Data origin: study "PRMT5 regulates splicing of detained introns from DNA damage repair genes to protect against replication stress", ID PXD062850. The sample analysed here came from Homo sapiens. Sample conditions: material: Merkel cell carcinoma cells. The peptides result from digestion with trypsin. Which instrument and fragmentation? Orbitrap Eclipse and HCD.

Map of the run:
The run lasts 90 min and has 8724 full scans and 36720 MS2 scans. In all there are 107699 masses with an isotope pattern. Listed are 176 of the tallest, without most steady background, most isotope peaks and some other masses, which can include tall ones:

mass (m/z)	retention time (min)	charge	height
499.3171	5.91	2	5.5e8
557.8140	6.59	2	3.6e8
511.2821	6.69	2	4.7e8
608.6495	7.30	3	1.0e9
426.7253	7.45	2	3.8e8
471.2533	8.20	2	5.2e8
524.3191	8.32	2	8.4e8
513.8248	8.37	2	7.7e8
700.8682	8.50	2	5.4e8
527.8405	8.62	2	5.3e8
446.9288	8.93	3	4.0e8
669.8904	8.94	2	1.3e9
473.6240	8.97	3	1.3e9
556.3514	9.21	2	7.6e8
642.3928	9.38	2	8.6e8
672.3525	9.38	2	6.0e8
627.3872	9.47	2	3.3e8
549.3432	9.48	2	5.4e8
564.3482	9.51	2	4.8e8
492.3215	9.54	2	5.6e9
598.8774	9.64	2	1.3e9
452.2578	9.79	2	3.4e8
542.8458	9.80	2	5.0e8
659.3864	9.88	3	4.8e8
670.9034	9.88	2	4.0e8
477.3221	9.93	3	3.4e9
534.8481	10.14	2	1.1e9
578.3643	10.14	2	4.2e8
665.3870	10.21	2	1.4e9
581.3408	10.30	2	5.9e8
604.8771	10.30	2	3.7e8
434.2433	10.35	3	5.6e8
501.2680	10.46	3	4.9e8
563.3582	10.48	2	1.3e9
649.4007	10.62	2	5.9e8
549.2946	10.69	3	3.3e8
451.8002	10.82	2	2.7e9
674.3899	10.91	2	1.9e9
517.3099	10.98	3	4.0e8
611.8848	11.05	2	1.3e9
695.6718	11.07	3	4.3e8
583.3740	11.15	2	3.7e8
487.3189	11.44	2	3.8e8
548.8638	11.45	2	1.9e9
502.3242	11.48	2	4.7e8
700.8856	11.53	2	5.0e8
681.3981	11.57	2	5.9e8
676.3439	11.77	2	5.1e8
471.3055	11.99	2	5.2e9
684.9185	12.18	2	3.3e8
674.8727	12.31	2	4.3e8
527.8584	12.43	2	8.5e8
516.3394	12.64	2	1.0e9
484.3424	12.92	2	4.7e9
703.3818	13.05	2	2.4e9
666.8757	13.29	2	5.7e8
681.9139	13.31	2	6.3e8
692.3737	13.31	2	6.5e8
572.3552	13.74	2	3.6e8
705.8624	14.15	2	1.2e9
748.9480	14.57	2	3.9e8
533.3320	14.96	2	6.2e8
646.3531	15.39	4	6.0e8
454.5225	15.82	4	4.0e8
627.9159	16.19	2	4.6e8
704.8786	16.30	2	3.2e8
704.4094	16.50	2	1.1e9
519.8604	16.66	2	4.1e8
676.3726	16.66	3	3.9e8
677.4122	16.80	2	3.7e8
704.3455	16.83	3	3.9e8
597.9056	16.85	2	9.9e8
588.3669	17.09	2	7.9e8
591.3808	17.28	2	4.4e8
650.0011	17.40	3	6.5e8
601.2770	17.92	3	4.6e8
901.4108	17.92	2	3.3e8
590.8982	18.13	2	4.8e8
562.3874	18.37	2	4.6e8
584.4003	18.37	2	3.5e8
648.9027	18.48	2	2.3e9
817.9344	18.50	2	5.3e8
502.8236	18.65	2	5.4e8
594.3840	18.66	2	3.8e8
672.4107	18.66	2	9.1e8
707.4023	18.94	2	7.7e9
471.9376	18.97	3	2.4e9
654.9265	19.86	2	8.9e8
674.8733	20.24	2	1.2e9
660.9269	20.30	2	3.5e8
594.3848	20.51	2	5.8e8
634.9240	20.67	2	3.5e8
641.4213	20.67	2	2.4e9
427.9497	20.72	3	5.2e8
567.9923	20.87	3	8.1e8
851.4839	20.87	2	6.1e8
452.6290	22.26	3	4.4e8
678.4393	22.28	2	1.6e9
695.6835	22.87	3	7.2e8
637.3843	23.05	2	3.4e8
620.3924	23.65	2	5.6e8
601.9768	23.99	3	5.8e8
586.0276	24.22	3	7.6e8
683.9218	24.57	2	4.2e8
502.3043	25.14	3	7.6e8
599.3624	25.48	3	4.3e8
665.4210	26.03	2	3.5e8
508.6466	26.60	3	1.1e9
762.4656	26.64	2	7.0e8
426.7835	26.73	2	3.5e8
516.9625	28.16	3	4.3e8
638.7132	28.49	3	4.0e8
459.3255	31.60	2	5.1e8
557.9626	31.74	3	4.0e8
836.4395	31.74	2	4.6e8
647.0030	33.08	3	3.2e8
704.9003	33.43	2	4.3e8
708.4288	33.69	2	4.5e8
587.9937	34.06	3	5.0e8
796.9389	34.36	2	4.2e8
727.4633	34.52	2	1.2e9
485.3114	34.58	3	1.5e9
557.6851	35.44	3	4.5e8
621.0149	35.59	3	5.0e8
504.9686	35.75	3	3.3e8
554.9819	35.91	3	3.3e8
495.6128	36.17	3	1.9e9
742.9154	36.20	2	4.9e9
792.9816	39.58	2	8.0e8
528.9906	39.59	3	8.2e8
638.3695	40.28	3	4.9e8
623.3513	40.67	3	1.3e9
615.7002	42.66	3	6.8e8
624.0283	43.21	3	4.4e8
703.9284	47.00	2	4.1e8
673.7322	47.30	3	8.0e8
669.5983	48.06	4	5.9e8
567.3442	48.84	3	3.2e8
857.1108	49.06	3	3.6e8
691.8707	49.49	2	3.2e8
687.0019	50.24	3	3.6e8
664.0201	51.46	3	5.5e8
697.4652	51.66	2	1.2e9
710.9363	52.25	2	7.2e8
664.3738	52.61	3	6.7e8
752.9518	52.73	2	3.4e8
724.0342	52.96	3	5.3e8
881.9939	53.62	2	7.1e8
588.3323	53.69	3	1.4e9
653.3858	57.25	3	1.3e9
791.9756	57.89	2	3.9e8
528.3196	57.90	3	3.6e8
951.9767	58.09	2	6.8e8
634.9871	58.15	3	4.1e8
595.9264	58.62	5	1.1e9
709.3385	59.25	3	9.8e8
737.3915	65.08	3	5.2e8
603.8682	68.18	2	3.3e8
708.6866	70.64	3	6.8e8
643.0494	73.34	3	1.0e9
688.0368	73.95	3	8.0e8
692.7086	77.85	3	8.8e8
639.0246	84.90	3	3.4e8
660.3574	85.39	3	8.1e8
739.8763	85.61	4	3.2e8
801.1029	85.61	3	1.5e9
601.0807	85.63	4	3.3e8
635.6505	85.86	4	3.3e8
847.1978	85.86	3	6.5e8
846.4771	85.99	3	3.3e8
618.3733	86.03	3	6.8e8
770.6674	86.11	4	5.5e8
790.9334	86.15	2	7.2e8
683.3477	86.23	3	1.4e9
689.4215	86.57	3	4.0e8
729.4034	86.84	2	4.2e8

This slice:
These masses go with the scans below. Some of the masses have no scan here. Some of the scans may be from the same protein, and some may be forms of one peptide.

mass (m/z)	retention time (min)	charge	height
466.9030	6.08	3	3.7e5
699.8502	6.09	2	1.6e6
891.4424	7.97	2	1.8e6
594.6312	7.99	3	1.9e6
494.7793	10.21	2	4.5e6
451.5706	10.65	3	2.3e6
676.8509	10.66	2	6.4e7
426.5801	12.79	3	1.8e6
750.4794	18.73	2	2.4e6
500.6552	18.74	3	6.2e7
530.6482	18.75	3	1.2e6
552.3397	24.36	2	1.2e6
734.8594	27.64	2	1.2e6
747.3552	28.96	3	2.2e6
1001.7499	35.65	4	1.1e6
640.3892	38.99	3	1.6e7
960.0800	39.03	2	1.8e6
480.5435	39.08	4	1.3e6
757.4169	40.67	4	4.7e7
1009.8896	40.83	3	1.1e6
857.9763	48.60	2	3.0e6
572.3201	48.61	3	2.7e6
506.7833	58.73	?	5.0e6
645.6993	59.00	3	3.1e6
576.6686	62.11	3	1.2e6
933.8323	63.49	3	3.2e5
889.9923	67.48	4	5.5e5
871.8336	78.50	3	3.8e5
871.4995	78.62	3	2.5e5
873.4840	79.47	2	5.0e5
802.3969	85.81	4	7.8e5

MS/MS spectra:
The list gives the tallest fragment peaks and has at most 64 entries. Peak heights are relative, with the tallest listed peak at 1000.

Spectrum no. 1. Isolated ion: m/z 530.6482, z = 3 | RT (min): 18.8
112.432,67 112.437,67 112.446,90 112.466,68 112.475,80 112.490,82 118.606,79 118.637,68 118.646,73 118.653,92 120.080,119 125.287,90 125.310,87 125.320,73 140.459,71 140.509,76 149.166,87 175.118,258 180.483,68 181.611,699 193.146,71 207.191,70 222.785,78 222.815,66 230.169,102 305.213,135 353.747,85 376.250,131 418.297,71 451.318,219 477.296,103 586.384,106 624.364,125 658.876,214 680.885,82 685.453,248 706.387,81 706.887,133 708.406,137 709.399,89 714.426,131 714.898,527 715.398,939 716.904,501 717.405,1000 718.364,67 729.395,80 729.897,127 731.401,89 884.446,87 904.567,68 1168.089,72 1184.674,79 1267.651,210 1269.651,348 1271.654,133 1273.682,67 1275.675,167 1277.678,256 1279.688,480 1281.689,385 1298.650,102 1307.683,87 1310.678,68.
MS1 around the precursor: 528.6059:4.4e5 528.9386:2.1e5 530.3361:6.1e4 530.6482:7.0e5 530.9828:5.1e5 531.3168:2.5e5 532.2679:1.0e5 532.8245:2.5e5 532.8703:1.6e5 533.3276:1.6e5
Possible identities:
1. [TMTpro]-TAFMEK[TMTpro]VR (90%)
What each peak is: 175.118: y1+, 353.747: y3++, 1184.674: y7+, 477.296: b2+, 624.364: b3+, 884.446: b5+, 658.876: b6++, 708.406: b7++, 120.080: immonium F, 305.213: cleaved tag

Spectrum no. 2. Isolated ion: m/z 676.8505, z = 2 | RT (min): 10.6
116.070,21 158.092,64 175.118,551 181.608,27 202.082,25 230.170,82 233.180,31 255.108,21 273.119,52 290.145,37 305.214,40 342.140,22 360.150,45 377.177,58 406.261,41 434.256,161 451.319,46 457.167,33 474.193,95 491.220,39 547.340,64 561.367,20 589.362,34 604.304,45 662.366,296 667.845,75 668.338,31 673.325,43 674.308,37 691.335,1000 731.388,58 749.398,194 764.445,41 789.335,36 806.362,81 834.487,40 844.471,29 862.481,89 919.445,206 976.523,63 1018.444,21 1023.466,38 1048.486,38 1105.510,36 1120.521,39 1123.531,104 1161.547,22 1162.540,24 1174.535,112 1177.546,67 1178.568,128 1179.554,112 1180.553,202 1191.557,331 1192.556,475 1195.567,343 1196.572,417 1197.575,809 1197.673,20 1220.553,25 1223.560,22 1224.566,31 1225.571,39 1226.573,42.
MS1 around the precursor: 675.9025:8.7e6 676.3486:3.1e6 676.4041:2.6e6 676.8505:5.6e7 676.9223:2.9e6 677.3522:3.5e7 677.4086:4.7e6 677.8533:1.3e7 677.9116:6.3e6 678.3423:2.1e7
Possible identities:
1. [TMTpro]-ELDSLNSDR (99%)
What each peak is: 175.118: y1+, 290.145: y2+, 377.177: y3+, 491.220: y4+, 604.304: y5+, 691.335: y6+, 806.362: y7+, 919.445: y8+, 434.256: b1+, 547.340: b2+, 662.366: b3+, 749.398: b4+, 862.481: b5+, 976.523: b6+, 158.092: y1-NH3+, 273.119: y2-NH3+, 360.150: y3-NH3+, 474.193: y4-NH3+, 673.325: y6-H2O+, 674.308: y6-NH3+, 789.335: y7-NH3+, 731.388: b4-H2O+, 844.471: b5-H2O+, 1161.547: b8-NH3+, 406.261: a1+, 834.487: a5+, 667.845: prec-H2O++, 668.338: prec-NH3++, 202.082: int NS, 305.214: cleaved tag

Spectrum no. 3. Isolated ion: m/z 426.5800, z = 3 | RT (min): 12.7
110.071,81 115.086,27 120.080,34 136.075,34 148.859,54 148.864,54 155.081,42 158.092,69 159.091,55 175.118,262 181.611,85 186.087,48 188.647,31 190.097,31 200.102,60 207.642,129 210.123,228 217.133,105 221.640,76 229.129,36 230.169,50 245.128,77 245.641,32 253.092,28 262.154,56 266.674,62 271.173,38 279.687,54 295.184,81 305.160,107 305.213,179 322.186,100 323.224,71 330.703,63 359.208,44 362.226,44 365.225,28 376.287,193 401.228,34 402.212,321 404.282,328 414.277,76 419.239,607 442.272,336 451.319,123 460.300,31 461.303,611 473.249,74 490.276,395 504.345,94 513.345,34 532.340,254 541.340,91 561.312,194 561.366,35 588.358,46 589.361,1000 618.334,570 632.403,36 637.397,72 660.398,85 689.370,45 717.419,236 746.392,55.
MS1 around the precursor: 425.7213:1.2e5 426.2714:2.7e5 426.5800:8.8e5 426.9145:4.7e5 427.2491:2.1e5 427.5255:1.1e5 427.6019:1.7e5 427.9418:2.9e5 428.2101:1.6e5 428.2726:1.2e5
Possible identities:
1. [TMTpro]-VGAGAGAAPFR (99%)
What each peak is: 175.118: y1+, 322.186: y2+, 419.239: y3+, 210.123: y3++, 490.276: y4+, 245.641: y4++, 561.312: y5+, 618.334: y6+, 689.370: y7+, 746.392: y8+, 404.282: b1+, 461.303: b2+, 532.340: b3+, 589.361: b4+, 660.398: b5+, 717.419: b6+, 158.092: y1-NH3+, 305.160: y2-NH3+, 401.228: y3-H2O+, 402.212: y3-NH3+, 473.249: y4-NH3+, 376.287: a1+, 504.345: a3+, 561.366: a4+, 632.403: a5+, 186.087: int GAG, 200.102: int AGA, 217.133: int PF-CO, 245.128: int PF, 120.080: immonium F, 305.213: cleaved tag

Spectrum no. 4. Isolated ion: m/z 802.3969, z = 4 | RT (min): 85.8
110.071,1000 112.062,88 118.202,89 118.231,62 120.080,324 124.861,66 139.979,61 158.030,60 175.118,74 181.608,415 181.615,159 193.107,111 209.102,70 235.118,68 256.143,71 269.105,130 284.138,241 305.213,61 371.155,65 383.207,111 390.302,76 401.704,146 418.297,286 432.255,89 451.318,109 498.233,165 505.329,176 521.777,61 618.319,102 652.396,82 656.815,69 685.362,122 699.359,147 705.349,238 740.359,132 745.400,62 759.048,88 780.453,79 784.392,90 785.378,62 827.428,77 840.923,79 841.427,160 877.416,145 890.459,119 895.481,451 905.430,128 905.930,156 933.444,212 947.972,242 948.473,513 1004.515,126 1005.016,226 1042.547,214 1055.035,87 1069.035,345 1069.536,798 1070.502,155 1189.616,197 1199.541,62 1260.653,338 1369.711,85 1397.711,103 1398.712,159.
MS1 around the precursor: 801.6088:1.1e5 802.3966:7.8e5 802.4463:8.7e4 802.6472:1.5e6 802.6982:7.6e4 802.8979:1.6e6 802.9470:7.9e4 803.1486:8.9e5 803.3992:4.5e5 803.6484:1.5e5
Possible identities:
1. [TMTpro]-ISFQDFFAHPWVDLEHMPSGESLGR (99%)
What each peak is: 175.118: y1+, 432.255: y4+, 618.319: y6+, 705.349: y7+, 401.704: y8++, 933.444: y9+, 1070.502: y10+, 1199.541: y11+, 656.815: y12++, 905.430: y16++, 418.297: b1+, 505.329: b2+, 652.396: b3+, 780.453: b4+, 895.481: b5+, 1042.547: b6+, 1189.616: b7+, 1260.653: b8+, 1397.711: b9+, 699.359: b9++, 840.923: b11++, 890.459: b12++, 947.972: b13++, 1004.515: b14++, 1069.035: b15++, 784.392: y8-H2O+, 785.378: y8-NH3+, 390.302: a1+, 1369.711: a9+, 209.102: int AH, 235.118: int HP, 256.143: int PW-CO, 269.105: int HM, 284.138: int PW, 371.155: int PSGE, 383.207: int PWV, 498.233: int PWVD, 740.359: int PWVDLE, 110.071: immonium H, 120.080: immonium F, 305.213: cleaved tag, 905.930: y16++ iso1, 948.473: b13++ iso1, 1005.016: b14++ iso1, 1069.536: b15++ iso1, 1398.712: b9+ iso1

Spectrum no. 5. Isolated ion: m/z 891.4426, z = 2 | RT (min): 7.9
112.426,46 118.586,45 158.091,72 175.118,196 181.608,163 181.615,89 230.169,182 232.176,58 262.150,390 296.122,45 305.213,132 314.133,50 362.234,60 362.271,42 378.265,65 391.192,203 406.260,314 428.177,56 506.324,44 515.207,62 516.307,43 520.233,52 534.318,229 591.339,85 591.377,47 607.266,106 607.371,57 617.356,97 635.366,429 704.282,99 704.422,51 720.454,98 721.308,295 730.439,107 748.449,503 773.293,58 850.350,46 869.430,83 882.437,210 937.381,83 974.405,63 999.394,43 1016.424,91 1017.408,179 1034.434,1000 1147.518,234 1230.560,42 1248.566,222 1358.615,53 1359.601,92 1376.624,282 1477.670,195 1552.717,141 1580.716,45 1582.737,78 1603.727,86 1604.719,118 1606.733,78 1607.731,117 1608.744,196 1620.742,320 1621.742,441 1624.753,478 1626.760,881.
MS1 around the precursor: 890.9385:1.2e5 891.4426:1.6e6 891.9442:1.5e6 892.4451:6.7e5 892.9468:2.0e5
Possible identities:
1. [TMTpro]-TQTLPSENSEESR (99%)
What each peak is: 175.118: y1+, 262.150: y2+, 391.192: y3+, 520.233: y4+, 607.266: y5+, 721.308: y6+, 850.350: y7+, 937.381: y8+, 1034.434: y9+, 1147.518: y10+, 1248.566: y11+, 1376.624: y12+, 406.260: b1+, 534.318: b2+, 635.366: b3+, 748.449: b4+, 158.091: y1-NH3+, 704.282: y6-NH3+, 1016.424: y9-H2O+, 1017.408: y9-NH3+, 1230.560: y11-H2O+, 1358.615: y12-H2O+, 1359.601: y12-NH3+, 516.307: b2-H2O+, 617.356: b3-H2O+, 730.439: b4-H2O+, 378.265: a1+, 506.324: a2+, 607.371: a3+, 720.454: a4+, 882.437: prec-H2O++, 296.122: int PSE-H2O, 314.133: int PSE, 428.177: int PSEN, 515.207: int PSENS, 305.213: cleaved tag

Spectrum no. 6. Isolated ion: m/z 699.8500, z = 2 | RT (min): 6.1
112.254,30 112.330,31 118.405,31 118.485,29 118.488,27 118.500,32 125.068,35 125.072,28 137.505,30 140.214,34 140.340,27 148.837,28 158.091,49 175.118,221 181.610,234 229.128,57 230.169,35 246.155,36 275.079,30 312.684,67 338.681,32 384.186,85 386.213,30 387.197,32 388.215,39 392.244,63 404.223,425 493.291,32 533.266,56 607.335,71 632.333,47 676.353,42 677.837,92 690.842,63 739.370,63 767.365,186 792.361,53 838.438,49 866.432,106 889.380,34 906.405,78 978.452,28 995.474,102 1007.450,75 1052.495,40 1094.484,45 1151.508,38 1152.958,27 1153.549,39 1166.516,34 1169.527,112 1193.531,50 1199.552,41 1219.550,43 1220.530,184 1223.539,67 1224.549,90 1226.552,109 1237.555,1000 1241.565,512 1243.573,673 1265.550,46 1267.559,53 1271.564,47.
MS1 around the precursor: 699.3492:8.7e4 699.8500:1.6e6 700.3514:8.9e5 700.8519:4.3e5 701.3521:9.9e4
Possible identities:
1. [TMTpro]-STNC[Carbamidomethyl]VEGTAR (99%)
What each peak is: 175.118: y1+, 246.155: y2+, 404.223: y4+, 533.266: y5+, 632.333: y6+, 792.361: y7+, 906.405: y8+, 1007.450: y9+, 392.244: b1+, 493.291: b2+, 607.335: b3+, 767.365: b4+, 866.432: b5+, 995.474: b6+, 1052.495: b7+, 1153.549: b8+, 158.091: y1-NH3+, 229.128: y2-NH3+, 386.213: y4-H2O+, 387.197: y4-NH3+, 889.380: y8-NH3+, 978.452: b6-NH3+, 739.370: a4+, 838.438: a5+, 690.842: prec-H2O++

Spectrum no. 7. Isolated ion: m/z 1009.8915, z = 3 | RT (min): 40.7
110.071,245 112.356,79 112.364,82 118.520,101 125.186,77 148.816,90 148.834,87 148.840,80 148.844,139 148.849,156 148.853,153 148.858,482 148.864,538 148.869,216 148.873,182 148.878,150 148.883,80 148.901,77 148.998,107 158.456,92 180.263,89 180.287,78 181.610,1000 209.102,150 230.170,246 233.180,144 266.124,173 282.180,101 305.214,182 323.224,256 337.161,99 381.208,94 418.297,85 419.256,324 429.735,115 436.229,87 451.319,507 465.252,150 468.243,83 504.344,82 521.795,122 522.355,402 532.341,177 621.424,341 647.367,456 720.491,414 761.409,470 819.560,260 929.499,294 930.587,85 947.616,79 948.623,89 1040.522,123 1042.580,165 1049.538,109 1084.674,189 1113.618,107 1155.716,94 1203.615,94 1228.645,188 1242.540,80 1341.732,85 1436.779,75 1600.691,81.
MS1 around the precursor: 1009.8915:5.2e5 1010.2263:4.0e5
Possible identities:
1. [TMTpro]-NIDNPALADIYTEHAHQVVVAK[TMTpro] via the M+1 peak (99%)
What each peak is: 451.319: y1+, 522.355: y2+, 621.424: y3+, 720.491: y4+, 819.560: y5+, 947.616: y6+, 1084.674: y7+, 1155.716: y8+, 419.256: b1+, 532.341: b2+, 647.367: b3+, 761.409: b4+, 929.499: b6+, 1042.580: b7+, 1113.618: b8+, 1228.645: b9+, 1341.732: b10+, 1040.522: b16++, 1203.615: b19++, 930.587: y6-NH3+, 504.344: a2+, 209.102: int HA, 266.124: int HQ, 282.180: int PAL, 337.161: int AHQ, 436.229: int AHQV, 468.243: int PALAD, 110.071: immonium H, 305.214: cleaved tag, 948.623: y6+ iso1

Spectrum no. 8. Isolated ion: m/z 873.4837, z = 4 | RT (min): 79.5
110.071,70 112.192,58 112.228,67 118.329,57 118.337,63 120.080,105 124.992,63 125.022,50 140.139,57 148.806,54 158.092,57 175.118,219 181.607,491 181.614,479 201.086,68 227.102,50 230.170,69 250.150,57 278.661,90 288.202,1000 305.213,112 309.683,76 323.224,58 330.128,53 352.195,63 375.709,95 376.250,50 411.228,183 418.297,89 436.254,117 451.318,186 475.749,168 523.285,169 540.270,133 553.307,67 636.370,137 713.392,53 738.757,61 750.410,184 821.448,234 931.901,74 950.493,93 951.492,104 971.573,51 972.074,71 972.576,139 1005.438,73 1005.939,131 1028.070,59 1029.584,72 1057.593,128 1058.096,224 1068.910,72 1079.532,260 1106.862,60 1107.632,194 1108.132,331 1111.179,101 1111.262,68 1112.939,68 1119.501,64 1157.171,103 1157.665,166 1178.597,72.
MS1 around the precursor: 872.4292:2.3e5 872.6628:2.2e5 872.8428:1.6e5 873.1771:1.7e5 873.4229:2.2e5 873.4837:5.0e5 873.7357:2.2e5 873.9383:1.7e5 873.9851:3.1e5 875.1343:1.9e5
Possible identities:
1. [TMTpro]-MSINAEEVVVGDLVEVK[TMTpro]GGDRIPADLR via the M+1 peak (90%)
What each peak is: 175.118: y1+, 288.202: y2+, 971.573: y15++, 1057.593: y17++, 436.254: b1+, 523.285: b2+, 636.370: b3+, 750.410: b4+, 821.448: b5+, 950.493: b6+, 1079.532: b7+, 1178.597: b8+, 158.092: y1-NH3+, 553.307: y5-H2O+, 330.128: int AEE, 305.213: cleaved tag, 951.492: b6+ iso1, 972.074: y15++ iso1, 972.576: y15++ iso2, 1058.096: y17++ iso1

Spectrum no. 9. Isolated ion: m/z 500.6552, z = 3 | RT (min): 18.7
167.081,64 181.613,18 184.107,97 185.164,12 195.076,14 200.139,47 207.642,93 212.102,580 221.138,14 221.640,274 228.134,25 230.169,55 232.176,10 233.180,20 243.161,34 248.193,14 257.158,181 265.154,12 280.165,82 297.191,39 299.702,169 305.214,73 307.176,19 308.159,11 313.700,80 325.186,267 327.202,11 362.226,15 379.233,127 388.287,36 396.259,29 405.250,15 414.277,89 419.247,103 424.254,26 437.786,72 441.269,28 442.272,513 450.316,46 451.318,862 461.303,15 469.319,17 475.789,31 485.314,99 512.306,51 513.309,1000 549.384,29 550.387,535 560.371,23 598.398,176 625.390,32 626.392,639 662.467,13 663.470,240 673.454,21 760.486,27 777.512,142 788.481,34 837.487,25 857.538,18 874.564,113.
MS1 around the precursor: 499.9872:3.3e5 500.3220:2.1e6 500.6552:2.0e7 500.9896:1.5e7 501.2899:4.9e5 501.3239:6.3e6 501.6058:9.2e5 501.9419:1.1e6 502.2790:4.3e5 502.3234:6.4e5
Possible identities:
1. [TMTpro]-HAIPNLVK[TMTpro] (99%)
What each peak is: 451.318: y1+, 550.387: y2+, 663.470: y3+, 777.512: y4+, 874.564: y5+, 437.786: y5++, 442.272: b1+, 221.640: b1++, 513.309: b2+, 257.158: b2++, 626.392: b3+, 313.700: b3++, 362.226: b4++, 837.487: b5+, 419.247: b5++, 475.789: b6++, 760.486: y4-NH3+, 857.538: y5-NH3+, 414.277: a1+, 485.314: a2+, 598.398: a3+, 184.107: int PN-CO, 200.139: int NL-CO, 212.102: int PN, 228.134: int NL, 325.186: int IPN, 327.202: int NLV, 424.254: int PNLV, 305.214: cleaved tag

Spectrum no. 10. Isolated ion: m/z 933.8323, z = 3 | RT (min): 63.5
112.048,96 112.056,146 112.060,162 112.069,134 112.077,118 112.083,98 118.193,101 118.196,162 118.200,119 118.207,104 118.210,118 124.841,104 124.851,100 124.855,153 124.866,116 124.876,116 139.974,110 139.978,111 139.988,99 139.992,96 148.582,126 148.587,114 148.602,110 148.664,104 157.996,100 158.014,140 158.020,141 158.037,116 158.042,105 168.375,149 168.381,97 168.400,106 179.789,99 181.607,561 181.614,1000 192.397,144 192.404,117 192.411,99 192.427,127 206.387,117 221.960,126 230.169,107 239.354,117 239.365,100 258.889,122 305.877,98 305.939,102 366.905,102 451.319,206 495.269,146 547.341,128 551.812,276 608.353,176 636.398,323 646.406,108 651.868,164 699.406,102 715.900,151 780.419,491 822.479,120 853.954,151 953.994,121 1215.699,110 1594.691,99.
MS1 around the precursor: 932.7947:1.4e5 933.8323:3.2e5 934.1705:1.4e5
Possible identities:
1. [TMTpro]-RQEEAALLSQEFAEAWGQK[TMTpro] (99%)
What each peak is: 451.319: y1+, 636.398: y3+, 822.479: y4+, 495.269: b6++, 551.812: b7++, 1215.699: b8+, 608.353: b8++, 651.868: b9++, 715.900: b10++, 780.419: b11++, 853.954: b12++, 953.994: b14++

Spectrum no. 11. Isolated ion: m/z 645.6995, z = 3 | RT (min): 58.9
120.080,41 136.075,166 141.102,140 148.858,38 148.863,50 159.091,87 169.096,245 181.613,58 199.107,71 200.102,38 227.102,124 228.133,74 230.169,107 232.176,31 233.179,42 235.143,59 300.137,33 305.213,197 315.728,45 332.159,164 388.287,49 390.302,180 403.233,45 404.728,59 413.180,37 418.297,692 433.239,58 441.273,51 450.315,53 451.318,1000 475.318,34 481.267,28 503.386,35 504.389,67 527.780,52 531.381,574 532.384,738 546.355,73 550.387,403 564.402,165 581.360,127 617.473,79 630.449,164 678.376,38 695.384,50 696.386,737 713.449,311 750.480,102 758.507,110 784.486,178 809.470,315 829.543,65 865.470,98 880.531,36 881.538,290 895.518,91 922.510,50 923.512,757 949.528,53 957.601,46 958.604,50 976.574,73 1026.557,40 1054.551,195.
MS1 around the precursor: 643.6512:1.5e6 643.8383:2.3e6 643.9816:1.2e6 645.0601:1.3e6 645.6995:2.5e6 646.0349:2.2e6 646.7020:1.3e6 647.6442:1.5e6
Possible identities:
1. [TMTpro]-LYDLNMPAYVK[TMTpro] (99%)
What each peak is: 451.318: y1+, 550.387: y2+, 713.449: y3+, 784.486: y4+, 881.538: y5+, 441.273: y5++, 418.297: b1+, 581.360: b2+, 696.386: b3+, 809.470: b4+, 923.512: b5+, 1054.551: b6+, 678.376: b3-H2O+, 390.302: a1+, 895.518: a5+, 1026.557: a6+, 141.102: int PA-CO, 169.096: int PA, 228.133: int LN, 300.137: int MPA, 332.159: int PAY, 136.075: immonium Y, 305.213: cleaved tag
Probable second peptide in the scan: [TMTpro]-IIVQAQPEWLK[TMTpro]/3 at m/z 645.06, with 531.381: b2+, 564.402: y2+, 630.449: b3+, 750.480: y3+, 758.507: b4+, 829.543: b5+, 957.601: b6+, 976.574: y5+

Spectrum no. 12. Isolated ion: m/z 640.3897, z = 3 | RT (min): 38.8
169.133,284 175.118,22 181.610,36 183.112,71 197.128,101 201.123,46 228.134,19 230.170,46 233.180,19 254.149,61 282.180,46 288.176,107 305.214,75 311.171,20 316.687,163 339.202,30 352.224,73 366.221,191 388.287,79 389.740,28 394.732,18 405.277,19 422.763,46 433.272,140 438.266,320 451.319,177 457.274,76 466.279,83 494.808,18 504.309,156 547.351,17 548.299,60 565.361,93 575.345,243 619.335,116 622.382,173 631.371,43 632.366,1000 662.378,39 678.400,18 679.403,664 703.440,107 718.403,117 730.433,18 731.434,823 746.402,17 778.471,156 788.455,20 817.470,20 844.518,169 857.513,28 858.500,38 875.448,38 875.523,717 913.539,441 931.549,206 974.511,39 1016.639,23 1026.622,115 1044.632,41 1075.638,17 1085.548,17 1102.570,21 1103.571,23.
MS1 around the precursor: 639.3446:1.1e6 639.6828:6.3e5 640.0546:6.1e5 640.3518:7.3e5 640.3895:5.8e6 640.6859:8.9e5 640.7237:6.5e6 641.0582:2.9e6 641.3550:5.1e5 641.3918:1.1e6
Possible identities:
1. [TMTpro]-QAAGVISLPVGGNK[TMTpro] (99%)
What each peak is: 451.319: y1+, 565.361: y2+, 622.382: y3+, 679.403: y4+, 778.471: y5+, 389.740: y5++, 875.523: y6+, 438.266: y6++, 494.808: y7++, 1075.638: y8+, 433.272: b1+, 504.309: b2+, 575.345: b3+, 632.366: b4+, 731.434: b5+, 844.518: b6+, 931.549: b7+, 1044.632: b8+, 662.378: y4-NH3+, 858.500: y6-NH3+, 913.539: b7-H2O+, 1026.622: b8-H2O+, 405.277: a1+, 547.351: a3+, 703.440: a5+, 1016.639: a8+, 169.133: int PV-CO, 183.112: int IS-H2O, 197.128: int PV, 201.123: int IS, 228.134: int AGV, 254.149: int PVG, 311.171: int PVGG, 305.214: cleaved tag

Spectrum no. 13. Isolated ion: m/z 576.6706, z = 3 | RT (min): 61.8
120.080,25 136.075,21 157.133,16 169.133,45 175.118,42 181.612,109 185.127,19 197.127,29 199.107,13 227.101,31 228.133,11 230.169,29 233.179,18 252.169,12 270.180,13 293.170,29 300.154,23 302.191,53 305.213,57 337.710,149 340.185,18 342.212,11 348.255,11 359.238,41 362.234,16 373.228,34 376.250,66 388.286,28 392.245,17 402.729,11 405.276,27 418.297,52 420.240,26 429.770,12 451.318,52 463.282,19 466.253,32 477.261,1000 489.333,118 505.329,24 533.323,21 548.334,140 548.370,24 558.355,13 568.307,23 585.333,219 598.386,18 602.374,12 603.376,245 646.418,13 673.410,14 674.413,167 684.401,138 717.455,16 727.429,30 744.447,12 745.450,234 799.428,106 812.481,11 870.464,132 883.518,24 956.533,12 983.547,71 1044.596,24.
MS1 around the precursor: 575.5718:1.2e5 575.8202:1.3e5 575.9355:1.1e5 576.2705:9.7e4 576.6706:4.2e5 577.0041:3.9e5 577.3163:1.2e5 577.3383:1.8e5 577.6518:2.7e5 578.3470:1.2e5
Possible identities:
1. [TMTpro]-ALNAALADVPELAR (99%)
What each peak is: 175.118: y1+, 359.238: y3+, 585.333: y5+, 293.170: y5++, 684.401: y6+, 799.428: y7+, 870.464: y8+, 983.547: y9+, 376.250: b1+, 489.333: b2+, 603.376: b3+, 674.413: b4+, 745.450: b5+, 1044.596: b8+, 342.212: y3-NH3+, 568.307: y5-NH3+, 348.255: a1+, 646.418: a4+, 717.455: a5+, 157.133: int AL-CO, 169.133: int VP-CO, 185.127: int AL, 197.127: int VP, 199.107: int PE-CO, 227.101: int PE, 228.133: int LN, 300.154: int LAD, 340.185: int PEL, 305.213: cleaved tag

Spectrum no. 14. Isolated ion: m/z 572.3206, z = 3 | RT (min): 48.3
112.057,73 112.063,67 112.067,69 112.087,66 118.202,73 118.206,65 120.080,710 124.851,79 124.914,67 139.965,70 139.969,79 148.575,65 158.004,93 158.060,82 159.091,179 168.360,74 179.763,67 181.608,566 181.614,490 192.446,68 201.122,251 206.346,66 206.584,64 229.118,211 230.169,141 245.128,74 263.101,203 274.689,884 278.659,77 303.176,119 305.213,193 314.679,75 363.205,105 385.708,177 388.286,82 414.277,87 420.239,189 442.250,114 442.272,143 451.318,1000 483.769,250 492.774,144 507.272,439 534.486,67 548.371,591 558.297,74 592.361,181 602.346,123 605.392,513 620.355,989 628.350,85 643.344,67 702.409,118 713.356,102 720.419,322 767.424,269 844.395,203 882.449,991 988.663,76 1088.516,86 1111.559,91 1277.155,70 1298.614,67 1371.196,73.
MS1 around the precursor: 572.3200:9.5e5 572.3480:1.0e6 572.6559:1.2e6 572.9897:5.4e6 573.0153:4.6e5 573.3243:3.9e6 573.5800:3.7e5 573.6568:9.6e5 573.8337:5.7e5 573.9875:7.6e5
Possible identities:
1. [TMTpro]-DSLFDLDGPK[TMTpro] (99%)
What each peak is: 451.318: y1+, 548.371: y2+, 274.689: y2++, 605.392: y3+, 720.419: y4+, 420.239: b1+, 507.272: b2+, 620.355: b3+, 767.424: b4+, 882.449: b5+, 702.409: y4-H2O+, 602.346: b3-H2O+, 592.361: a3+, 201.122: int SL, 229.118: int DL, 263.101: int FD, 120.080: immonium F, 305.213: cleaved tag

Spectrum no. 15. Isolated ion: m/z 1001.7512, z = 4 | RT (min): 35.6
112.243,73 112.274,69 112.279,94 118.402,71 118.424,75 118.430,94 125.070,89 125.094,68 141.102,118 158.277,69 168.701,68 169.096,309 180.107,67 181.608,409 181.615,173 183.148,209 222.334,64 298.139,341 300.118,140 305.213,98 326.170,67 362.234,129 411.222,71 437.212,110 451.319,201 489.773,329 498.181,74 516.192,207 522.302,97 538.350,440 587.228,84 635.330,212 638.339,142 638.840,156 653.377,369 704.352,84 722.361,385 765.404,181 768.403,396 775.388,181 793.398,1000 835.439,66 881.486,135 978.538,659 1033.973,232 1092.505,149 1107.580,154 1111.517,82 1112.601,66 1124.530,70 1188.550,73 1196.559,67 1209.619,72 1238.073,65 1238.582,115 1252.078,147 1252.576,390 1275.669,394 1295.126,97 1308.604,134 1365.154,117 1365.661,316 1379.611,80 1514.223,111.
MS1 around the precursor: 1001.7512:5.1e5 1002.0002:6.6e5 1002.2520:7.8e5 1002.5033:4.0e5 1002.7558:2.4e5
Possible identities:
1. [TMTpro]-GSGESAPSDTDASSEVERPGPGQILPAEPLDDSK[TMTpro] (99%)
What each peak is: 451.319: y1+, 538.350: y2+, 653.377: y3+, 768.403: y4+, 881.486: y5+, 978.538: y6+, 489.773: y6++, 1107.580: y7+, 1275.669: y9+, 638.339: y9++, 362.234: b1+, 635.330: b4+, 722.361: b5+, 793.398: b6+, 1092.505: b9+, 1379.611: b12+, 1033.973: b18++, 1252.078: b23++, 1365.154: b25++, 704.352: b5-H2O+, 775.388: b6-H2O+, 765.404: a6+, 141.102: int AP-CO, 169.096: int AP, 298.139: int PAE, 300.118: int PSD, 326.170: int PLD, 411.222: int LPAE, 437.212: int PGPGQ, 516.192: int PSDTD, 587.228: int PSDTDA, 305.213: cleaved tag, 638.840: y9++ iso1, 1252.576: b23++ iso1, 1365.661: b25++ iso1

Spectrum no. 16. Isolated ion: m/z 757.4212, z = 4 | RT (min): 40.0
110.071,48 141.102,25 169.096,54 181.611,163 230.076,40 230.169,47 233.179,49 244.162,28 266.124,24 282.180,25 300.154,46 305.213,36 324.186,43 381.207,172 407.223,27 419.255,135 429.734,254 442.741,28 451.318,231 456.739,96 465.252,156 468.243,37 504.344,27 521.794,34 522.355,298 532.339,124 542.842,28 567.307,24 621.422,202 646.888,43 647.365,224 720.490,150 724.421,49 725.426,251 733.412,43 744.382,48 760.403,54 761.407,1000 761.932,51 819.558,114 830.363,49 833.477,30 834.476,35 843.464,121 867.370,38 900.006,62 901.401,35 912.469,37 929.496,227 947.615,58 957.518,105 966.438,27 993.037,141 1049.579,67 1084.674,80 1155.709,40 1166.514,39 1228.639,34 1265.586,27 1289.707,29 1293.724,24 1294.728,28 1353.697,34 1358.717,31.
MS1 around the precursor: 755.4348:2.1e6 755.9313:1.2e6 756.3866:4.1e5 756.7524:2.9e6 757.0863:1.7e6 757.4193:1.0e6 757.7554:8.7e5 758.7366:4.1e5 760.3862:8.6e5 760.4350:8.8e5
Possible identities:
1. [TMTpro]-NIDNPALADIYTEHAHQVVVAK[TMTpro] (99%)
What each peak is: 451.318: y1+, 522.355: y2+, 621.422: y3+, 720.490: y4+, 819.558: y5+, 947.615: y6+, 1084.674: y7+, 542.842: y7++, 1155.709: y8+, 646.888: y9++, 761.932: y11++, 843.464: y12++, 900.006: y13++, 957.518: y14++, 993.037: y15++, 1049.579: y16++, 419.255: b1+, 532.339: b2+, 647.365: b3+, 761.407: b4+, 929.496: b6+, 1228.639: b9+, 744.382: b4-NH3+, 912.469: b6-NH3+, 504.344: a2+, 733.412: a4+, 141.102: int PA-CO, 169.096: int PA, 230.076: int DN, 266.124: int HQ, 282.180: int PAL, 300.154: int LAD, 468.243: int PALAD, 110.071: immonium H, 305.213: cleaved tag

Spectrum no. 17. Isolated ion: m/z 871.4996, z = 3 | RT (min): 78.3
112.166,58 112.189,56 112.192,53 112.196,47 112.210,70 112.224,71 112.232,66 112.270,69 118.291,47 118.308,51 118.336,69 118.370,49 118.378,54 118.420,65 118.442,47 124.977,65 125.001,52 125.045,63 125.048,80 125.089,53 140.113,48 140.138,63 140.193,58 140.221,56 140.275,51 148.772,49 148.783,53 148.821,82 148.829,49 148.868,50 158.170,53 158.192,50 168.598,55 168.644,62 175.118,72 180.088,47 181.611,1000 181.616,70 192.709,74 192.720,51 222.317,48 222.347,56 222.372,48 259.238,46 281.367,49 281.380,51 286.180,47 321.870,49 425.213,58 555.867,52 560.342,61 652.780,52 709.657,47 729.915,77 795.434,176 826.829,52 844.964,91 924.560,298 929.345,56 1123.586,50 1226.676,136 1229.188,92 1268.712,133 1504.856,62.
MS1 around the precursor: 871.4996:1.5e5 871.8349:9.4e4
Possible identities:
1. [TMTpro]-IMESFK[TMTpro]NMVPQQALVIR (90%)
What each peak is: 175.118: y1+, 924.560: y8+, 1268.712: y11+, 729.915: b7++, 795.434: b8++, 844.964: b9++

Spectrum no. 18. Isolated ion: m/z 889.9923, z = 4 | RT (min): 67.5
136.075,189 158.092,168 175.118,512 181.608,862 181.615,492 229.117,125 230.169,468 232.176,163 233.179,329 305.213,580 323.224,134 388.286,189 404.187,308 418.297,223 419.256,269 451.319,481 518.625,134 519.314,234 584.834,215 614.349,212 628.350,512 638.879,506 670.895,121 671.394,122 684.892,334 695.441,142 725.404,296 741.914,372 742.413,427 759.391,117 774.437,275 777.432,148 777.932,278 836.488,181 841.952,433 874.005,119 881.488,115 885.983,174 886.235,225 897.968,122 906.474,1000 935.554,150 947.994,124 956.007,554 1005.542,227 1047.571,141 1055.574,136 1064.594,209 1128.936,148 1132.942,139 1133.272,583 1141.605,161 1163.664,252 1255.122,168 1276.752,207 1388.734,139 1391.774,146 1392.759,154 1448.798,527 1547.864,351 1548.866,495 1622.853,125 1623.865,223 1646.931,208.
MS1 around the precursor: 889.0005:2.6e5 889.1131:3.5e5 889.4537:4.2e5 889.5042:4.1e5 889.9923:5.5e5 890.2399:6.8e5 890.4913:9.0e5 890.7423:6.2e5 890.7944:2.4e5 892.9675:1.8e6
Possible identities:
1. [TMTpro]-NGEK[TMTpro]MSINAEEVVVGDLVEVK[TMTpro]GGDR (99%)
What each peak is: 175.118: y1+, 404.187: y4+, 836.488: y5+, 935.554: y6+, 1064.594: y7+, 1163.664: y8+, 1276.752: y9+, 638.879: y9++, 1391.774: y10+, 1448.798: y11+, 1547.864: y12+, 774.437: y12++, 1646.931: y13+, 419.256: b1+, 519.314: b4++, 584.834: b5++, 628.350: b6++, 684.892: b7++, 741.914: b8++, 777.432: b9++, 841.952: b10++, 906.474: b11++, 956.007: b12++, 1005.542: b13++, 158.092: y1-NH3+, 1047.571: y7-NH3+, 897.968: b11-NH3++, 229.117: int EV, 305.213: cleaved tag, 742.413: b8++ iso1, 1548.866: y12+ iso1

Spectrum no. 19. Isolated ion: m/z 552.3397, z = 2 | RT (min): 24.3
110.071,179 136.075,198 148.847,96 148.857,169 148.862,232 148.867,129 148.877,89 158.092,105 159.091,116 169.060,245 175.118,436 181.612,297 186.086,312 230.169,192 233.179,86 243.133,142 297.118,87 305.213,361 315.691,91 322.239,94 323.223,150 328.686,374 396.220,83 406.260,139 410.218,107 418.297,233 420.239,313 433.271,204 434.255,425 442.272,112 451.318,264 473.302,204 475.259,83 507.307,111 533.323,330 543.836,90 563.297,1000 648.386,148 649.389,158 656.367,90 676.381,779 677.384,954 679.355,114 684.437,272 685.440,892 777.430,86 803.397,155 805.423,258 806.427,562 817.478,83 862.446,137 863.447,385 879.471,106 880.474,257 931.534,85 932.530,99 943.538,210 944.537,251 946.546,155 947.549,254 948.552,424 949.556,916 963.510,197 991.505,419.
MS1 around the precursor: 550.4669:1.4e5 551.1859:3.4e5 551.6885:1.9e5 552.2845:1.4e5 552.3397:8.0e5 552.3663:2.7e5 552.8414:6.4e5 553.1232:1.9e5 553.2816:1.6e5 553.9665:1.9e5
Possible identities:
1. [TMTpro]-DLPVSLR (80%)
What each peak is: 175.118: y1+, 684.437: y6+, 420.239: b1+, 533.323: b2+, 158.092: y1-NH3+, 543.836: prec-NH3++, 305.213: cleaved tag

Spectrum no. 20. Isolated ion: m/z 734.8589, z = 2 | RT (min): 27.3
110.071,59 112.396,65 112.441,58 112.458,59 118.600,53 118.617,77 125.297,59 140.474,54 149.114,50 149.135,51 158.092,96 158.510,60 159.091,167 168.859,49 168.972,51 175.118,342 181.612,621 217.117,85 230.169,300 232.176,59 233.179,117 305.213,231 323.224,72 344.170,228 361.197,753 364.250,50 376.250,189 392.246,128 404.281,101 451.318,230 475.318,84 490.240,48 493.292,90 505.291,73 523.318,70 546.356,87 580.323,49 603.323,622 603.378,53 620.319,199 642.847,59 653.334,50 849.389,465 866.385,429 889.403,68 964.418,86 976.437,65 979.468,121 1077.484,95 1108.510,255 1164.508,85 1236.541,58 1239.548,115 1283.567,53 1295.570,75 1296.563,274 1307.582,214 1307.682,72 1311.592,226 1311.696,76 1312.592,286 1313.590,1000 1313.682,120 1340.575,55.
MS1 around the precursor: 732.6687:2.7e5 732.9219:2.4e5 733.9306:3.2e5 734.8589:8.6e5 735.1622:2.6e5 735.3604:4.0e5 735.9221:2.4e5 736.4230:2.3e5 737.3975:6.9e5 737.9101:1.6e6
Possible identities:
1. [TMTpro]-AEDMDLEWR (90%)
What each peak is: 175.118: y1+, 361.197: y2+, 490.240: y3+, 603.323: y4+, 849.389: y6+, 964.418: y7+, 376.250: b1+, 505.291: b2+, 620.319: b3+, 866.385: b5+, 979.468: b6+, 1108.510: b7+, 158.092: y1-NH3+, 344.170: y2-NH3+, 159.091: immonium W, 305.213: cleaved tag

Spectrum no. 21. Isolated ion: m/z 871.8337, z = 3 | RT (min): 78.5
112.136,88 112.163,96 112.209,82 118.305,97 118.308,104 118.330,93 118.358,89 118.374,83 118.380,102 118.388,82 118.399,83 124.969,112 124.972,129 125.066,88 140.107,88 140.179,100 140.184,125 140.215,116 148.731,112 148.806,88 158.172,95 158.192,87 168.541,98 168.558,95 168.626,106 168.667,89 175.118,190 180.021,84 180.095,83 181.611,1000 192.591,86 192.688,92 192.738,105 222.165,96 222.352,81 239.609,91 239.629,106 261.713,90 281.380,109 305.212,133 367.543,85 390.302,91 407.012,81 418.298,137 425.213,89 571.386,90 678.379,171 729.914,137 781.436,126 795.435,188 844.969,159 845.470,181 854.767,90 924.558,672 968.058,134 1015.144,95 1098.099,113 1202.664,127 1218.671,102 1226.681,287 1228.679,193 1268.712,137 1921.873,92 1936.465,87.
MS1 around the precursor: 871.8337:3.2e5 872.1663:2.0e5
Possible identities:
1. [TMTpro]-IMESFK[TMTpro]NMVPQQALVIR via the M+1 peak (99%)
What each peak is: 175.118: y1+, 571.386: y5+, 924.558: y8+, 1268.712: y11+, 968.058: y14++, 1098.099: y16++, 418.298: b1+, 678.379: b3+, 729.914: b7++, 795.435: b8++, 844.969: b9++, 390.302: a1+, 425.213: int PQQA, 305.212: cleaved tag, 845.470: b9++ iso1

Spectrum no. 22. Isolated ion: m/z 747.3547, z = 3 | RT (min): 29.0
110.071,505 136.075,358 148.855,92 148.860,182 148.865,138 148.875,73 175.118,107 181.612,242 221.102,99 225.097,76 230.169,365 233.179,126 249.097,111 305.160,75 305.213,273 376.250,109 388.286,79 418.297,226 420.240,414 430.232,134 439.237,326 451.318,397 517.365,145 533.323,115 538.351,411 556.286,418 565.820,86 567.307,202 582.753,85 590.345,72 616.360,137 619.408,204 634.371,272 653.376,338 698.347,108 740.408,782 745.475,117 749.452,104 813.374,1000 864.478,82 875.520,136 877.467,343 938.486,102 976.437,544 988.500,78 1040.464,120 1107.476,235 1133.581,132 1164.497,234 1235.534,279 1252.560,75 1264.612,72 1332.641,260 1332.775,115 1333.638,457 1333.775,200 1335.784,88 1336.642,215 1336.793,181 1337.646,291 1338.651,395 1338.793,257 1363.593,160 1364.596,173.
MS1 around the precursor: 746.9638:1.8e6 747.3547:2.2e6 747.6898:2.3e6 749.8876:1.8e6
Possible identities:
1. [TMTpro]-DFMDYMGAQHSDSK[TMTpro] (99%)
What each peak is: 451.318: y1+, 538.351: y2+, 653.376: y3+, 740.408: y4+, 877.467: y5+, 439.237: y5++, 1133.581: y8+, 1264.612: y9+, 420.240: b1+, 567.307: b2+, 698.347: b3+, 813.374: b4+, 976.437: b5+, 1107.476: b6+, 1164.497: b7+, 1235.534: b8+, 1363.593: b9+, 430.232: y5-H2O++, 988.500: y6-NH3+, 225.097: int HS, 110.071: immonium H, 136.075: immonium Y, 305.213: cleaved tag, 1364.596: b9+ iso1

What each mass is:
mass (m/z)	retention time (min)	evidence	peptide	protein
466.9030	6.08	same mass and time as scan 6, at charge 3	[TMTpro]-STNC[Carbamidomethyl]VEGTAR	ATP1A1 (or a close relative)
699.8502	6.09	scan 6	[TMTpro]-STNC[Carbamidomethyl]VEGTAR	ATP1A1 (or a close relative)
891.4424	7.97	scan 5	[TMTpro]-TQTLPSENSEESR	RIOX1
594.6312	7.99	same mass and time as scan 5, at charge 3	[TMTpro]-TQTLPSENSEESR	RIOX1
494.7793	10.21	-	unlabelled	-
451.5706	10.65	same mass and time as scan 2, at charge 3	[TMTpro]-ELDSLNSDR	BDH1
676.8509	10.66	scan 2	[TMTpro]-ELDSLNSDR	BDH1
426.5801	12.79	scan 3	[TMTpro]-VGAGAGAAPFR	RBM15
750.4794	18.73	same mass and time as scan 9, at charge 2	[TMTpro]-HAIPNLVK[TMTpro]	CTNND1
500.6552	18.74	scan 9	[TMTpro]-HAIPNLVK[TMTpro]	CTNND1
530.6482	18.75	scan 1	[TMTpro]-TAFMEK[TMTpro]VR	RIOX1
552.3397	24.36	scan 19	[TMTpro]-DLPVSLR (uncertain)	ACE, if the peptide is right
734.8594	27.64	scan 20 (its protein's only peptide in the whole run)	[TMTpro]-AEDMDLEWR	PLXNA3 (rests on one peptide)
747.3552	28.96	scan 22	[TMTpro]-DFMDYMGAQHSDSK[TMTpro]	RIOX1
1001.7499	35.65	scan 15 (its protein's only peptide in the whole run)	[TMTpro]-GSGESAPSDTDASSEVERPGPGQILPAEPLDDSK[TMTpro]	TECPR1 (rests on one peptide)
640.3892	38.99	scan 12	[TMTpro]-QAAGVISLPVGGNK[TMTpro]	RBM15
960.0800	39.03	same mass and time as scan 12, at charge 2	[TMTpro]-QAAGVISLPVGGNK[TMTpro]	RBM15
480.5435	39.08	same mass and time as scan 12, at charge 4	[TMTpro]-QAAGVISLPVGGNK[TMTpro]	RBM15
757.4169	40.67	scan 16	[TMTpro]-NIDNPALADIYTEHAHQVVVAK[TMTpro]	WDR1
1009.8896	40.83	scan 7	[TMTpro]-NIDNPALADIYTEHAHQVVVAK[TMTpro] via the M+1 peak	WDR1
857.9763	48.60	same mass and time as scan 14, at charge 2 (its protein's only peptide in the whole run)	[TMTpro]-DSLFDLDGPK[TMTpro]	PHF23 (rests on one peptide)
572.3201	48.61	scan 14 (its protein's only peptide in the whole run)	[TMTpro]-DSLFDLDGPK[TMTpro]	PHF23 (rests on one peptide)
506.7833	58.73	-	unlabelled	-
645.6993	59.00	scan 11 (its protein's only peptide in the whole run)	[TMTpro]-LYDLNMPAYVK[TMTpro]	NCK1 (rests on one peptide)
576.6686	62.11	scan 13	[TMTpro]-ALNAALADVPELAR	GBE1
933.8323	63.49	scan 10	[TMTpro]-RQEEAALLSQEFAEAWGQK[TMTpro]	ACE
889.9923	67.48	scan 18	[TMTpro]-NGEK[TMTpro]MSINAEEVVVGDLVEVK[TMTpro]GGDR	ATP1A1
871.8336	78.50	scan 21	[TMTpro]-IMESFK[TMTpro]NMVPQQALVIR via the M+1 peak	ATP1A1 (or a close relative)
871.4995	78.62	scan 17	[TMTpro]-IMESFK[TMTpro]NMVPQQALVIR	ATP1A1 (or a close relative)
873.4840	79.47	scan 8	[TMTpro]-MSINAEEVVVGDLVEVK[TMTpro]GGDRIPADLR via the M+1 peak	ATP1A1
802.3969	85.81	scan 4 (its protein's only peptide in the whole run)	[TMTpro]-ISFQDFFAHPWVDLEHMPSGESLGR	ULK3 (rests on one peptide)

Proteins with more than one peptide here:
- Scans 1, 5 and 22: 3 peptides of Ribosomal oxygenase 1 (RIOX1, Q9H6W3). These scans cover residues 55-67, 457-470 and 475-482 of its 641 residues.
- Scans 3 and 12: 2 peptides of RNA-binding protein 15 (RBM15, Q96T37). These scans cover residues 349-359 and 899-912 of its 977 residues.
- Scans 6, 8, 17, 18 and 21: 4 peptides of Sodium/potassium-transporting ATPase subunit alpha-1 (ATP1A1, P05023). These scans cover residues 157-204 and 246-255 of its 1023 residues. 2 of the peptides could also come from a close relative.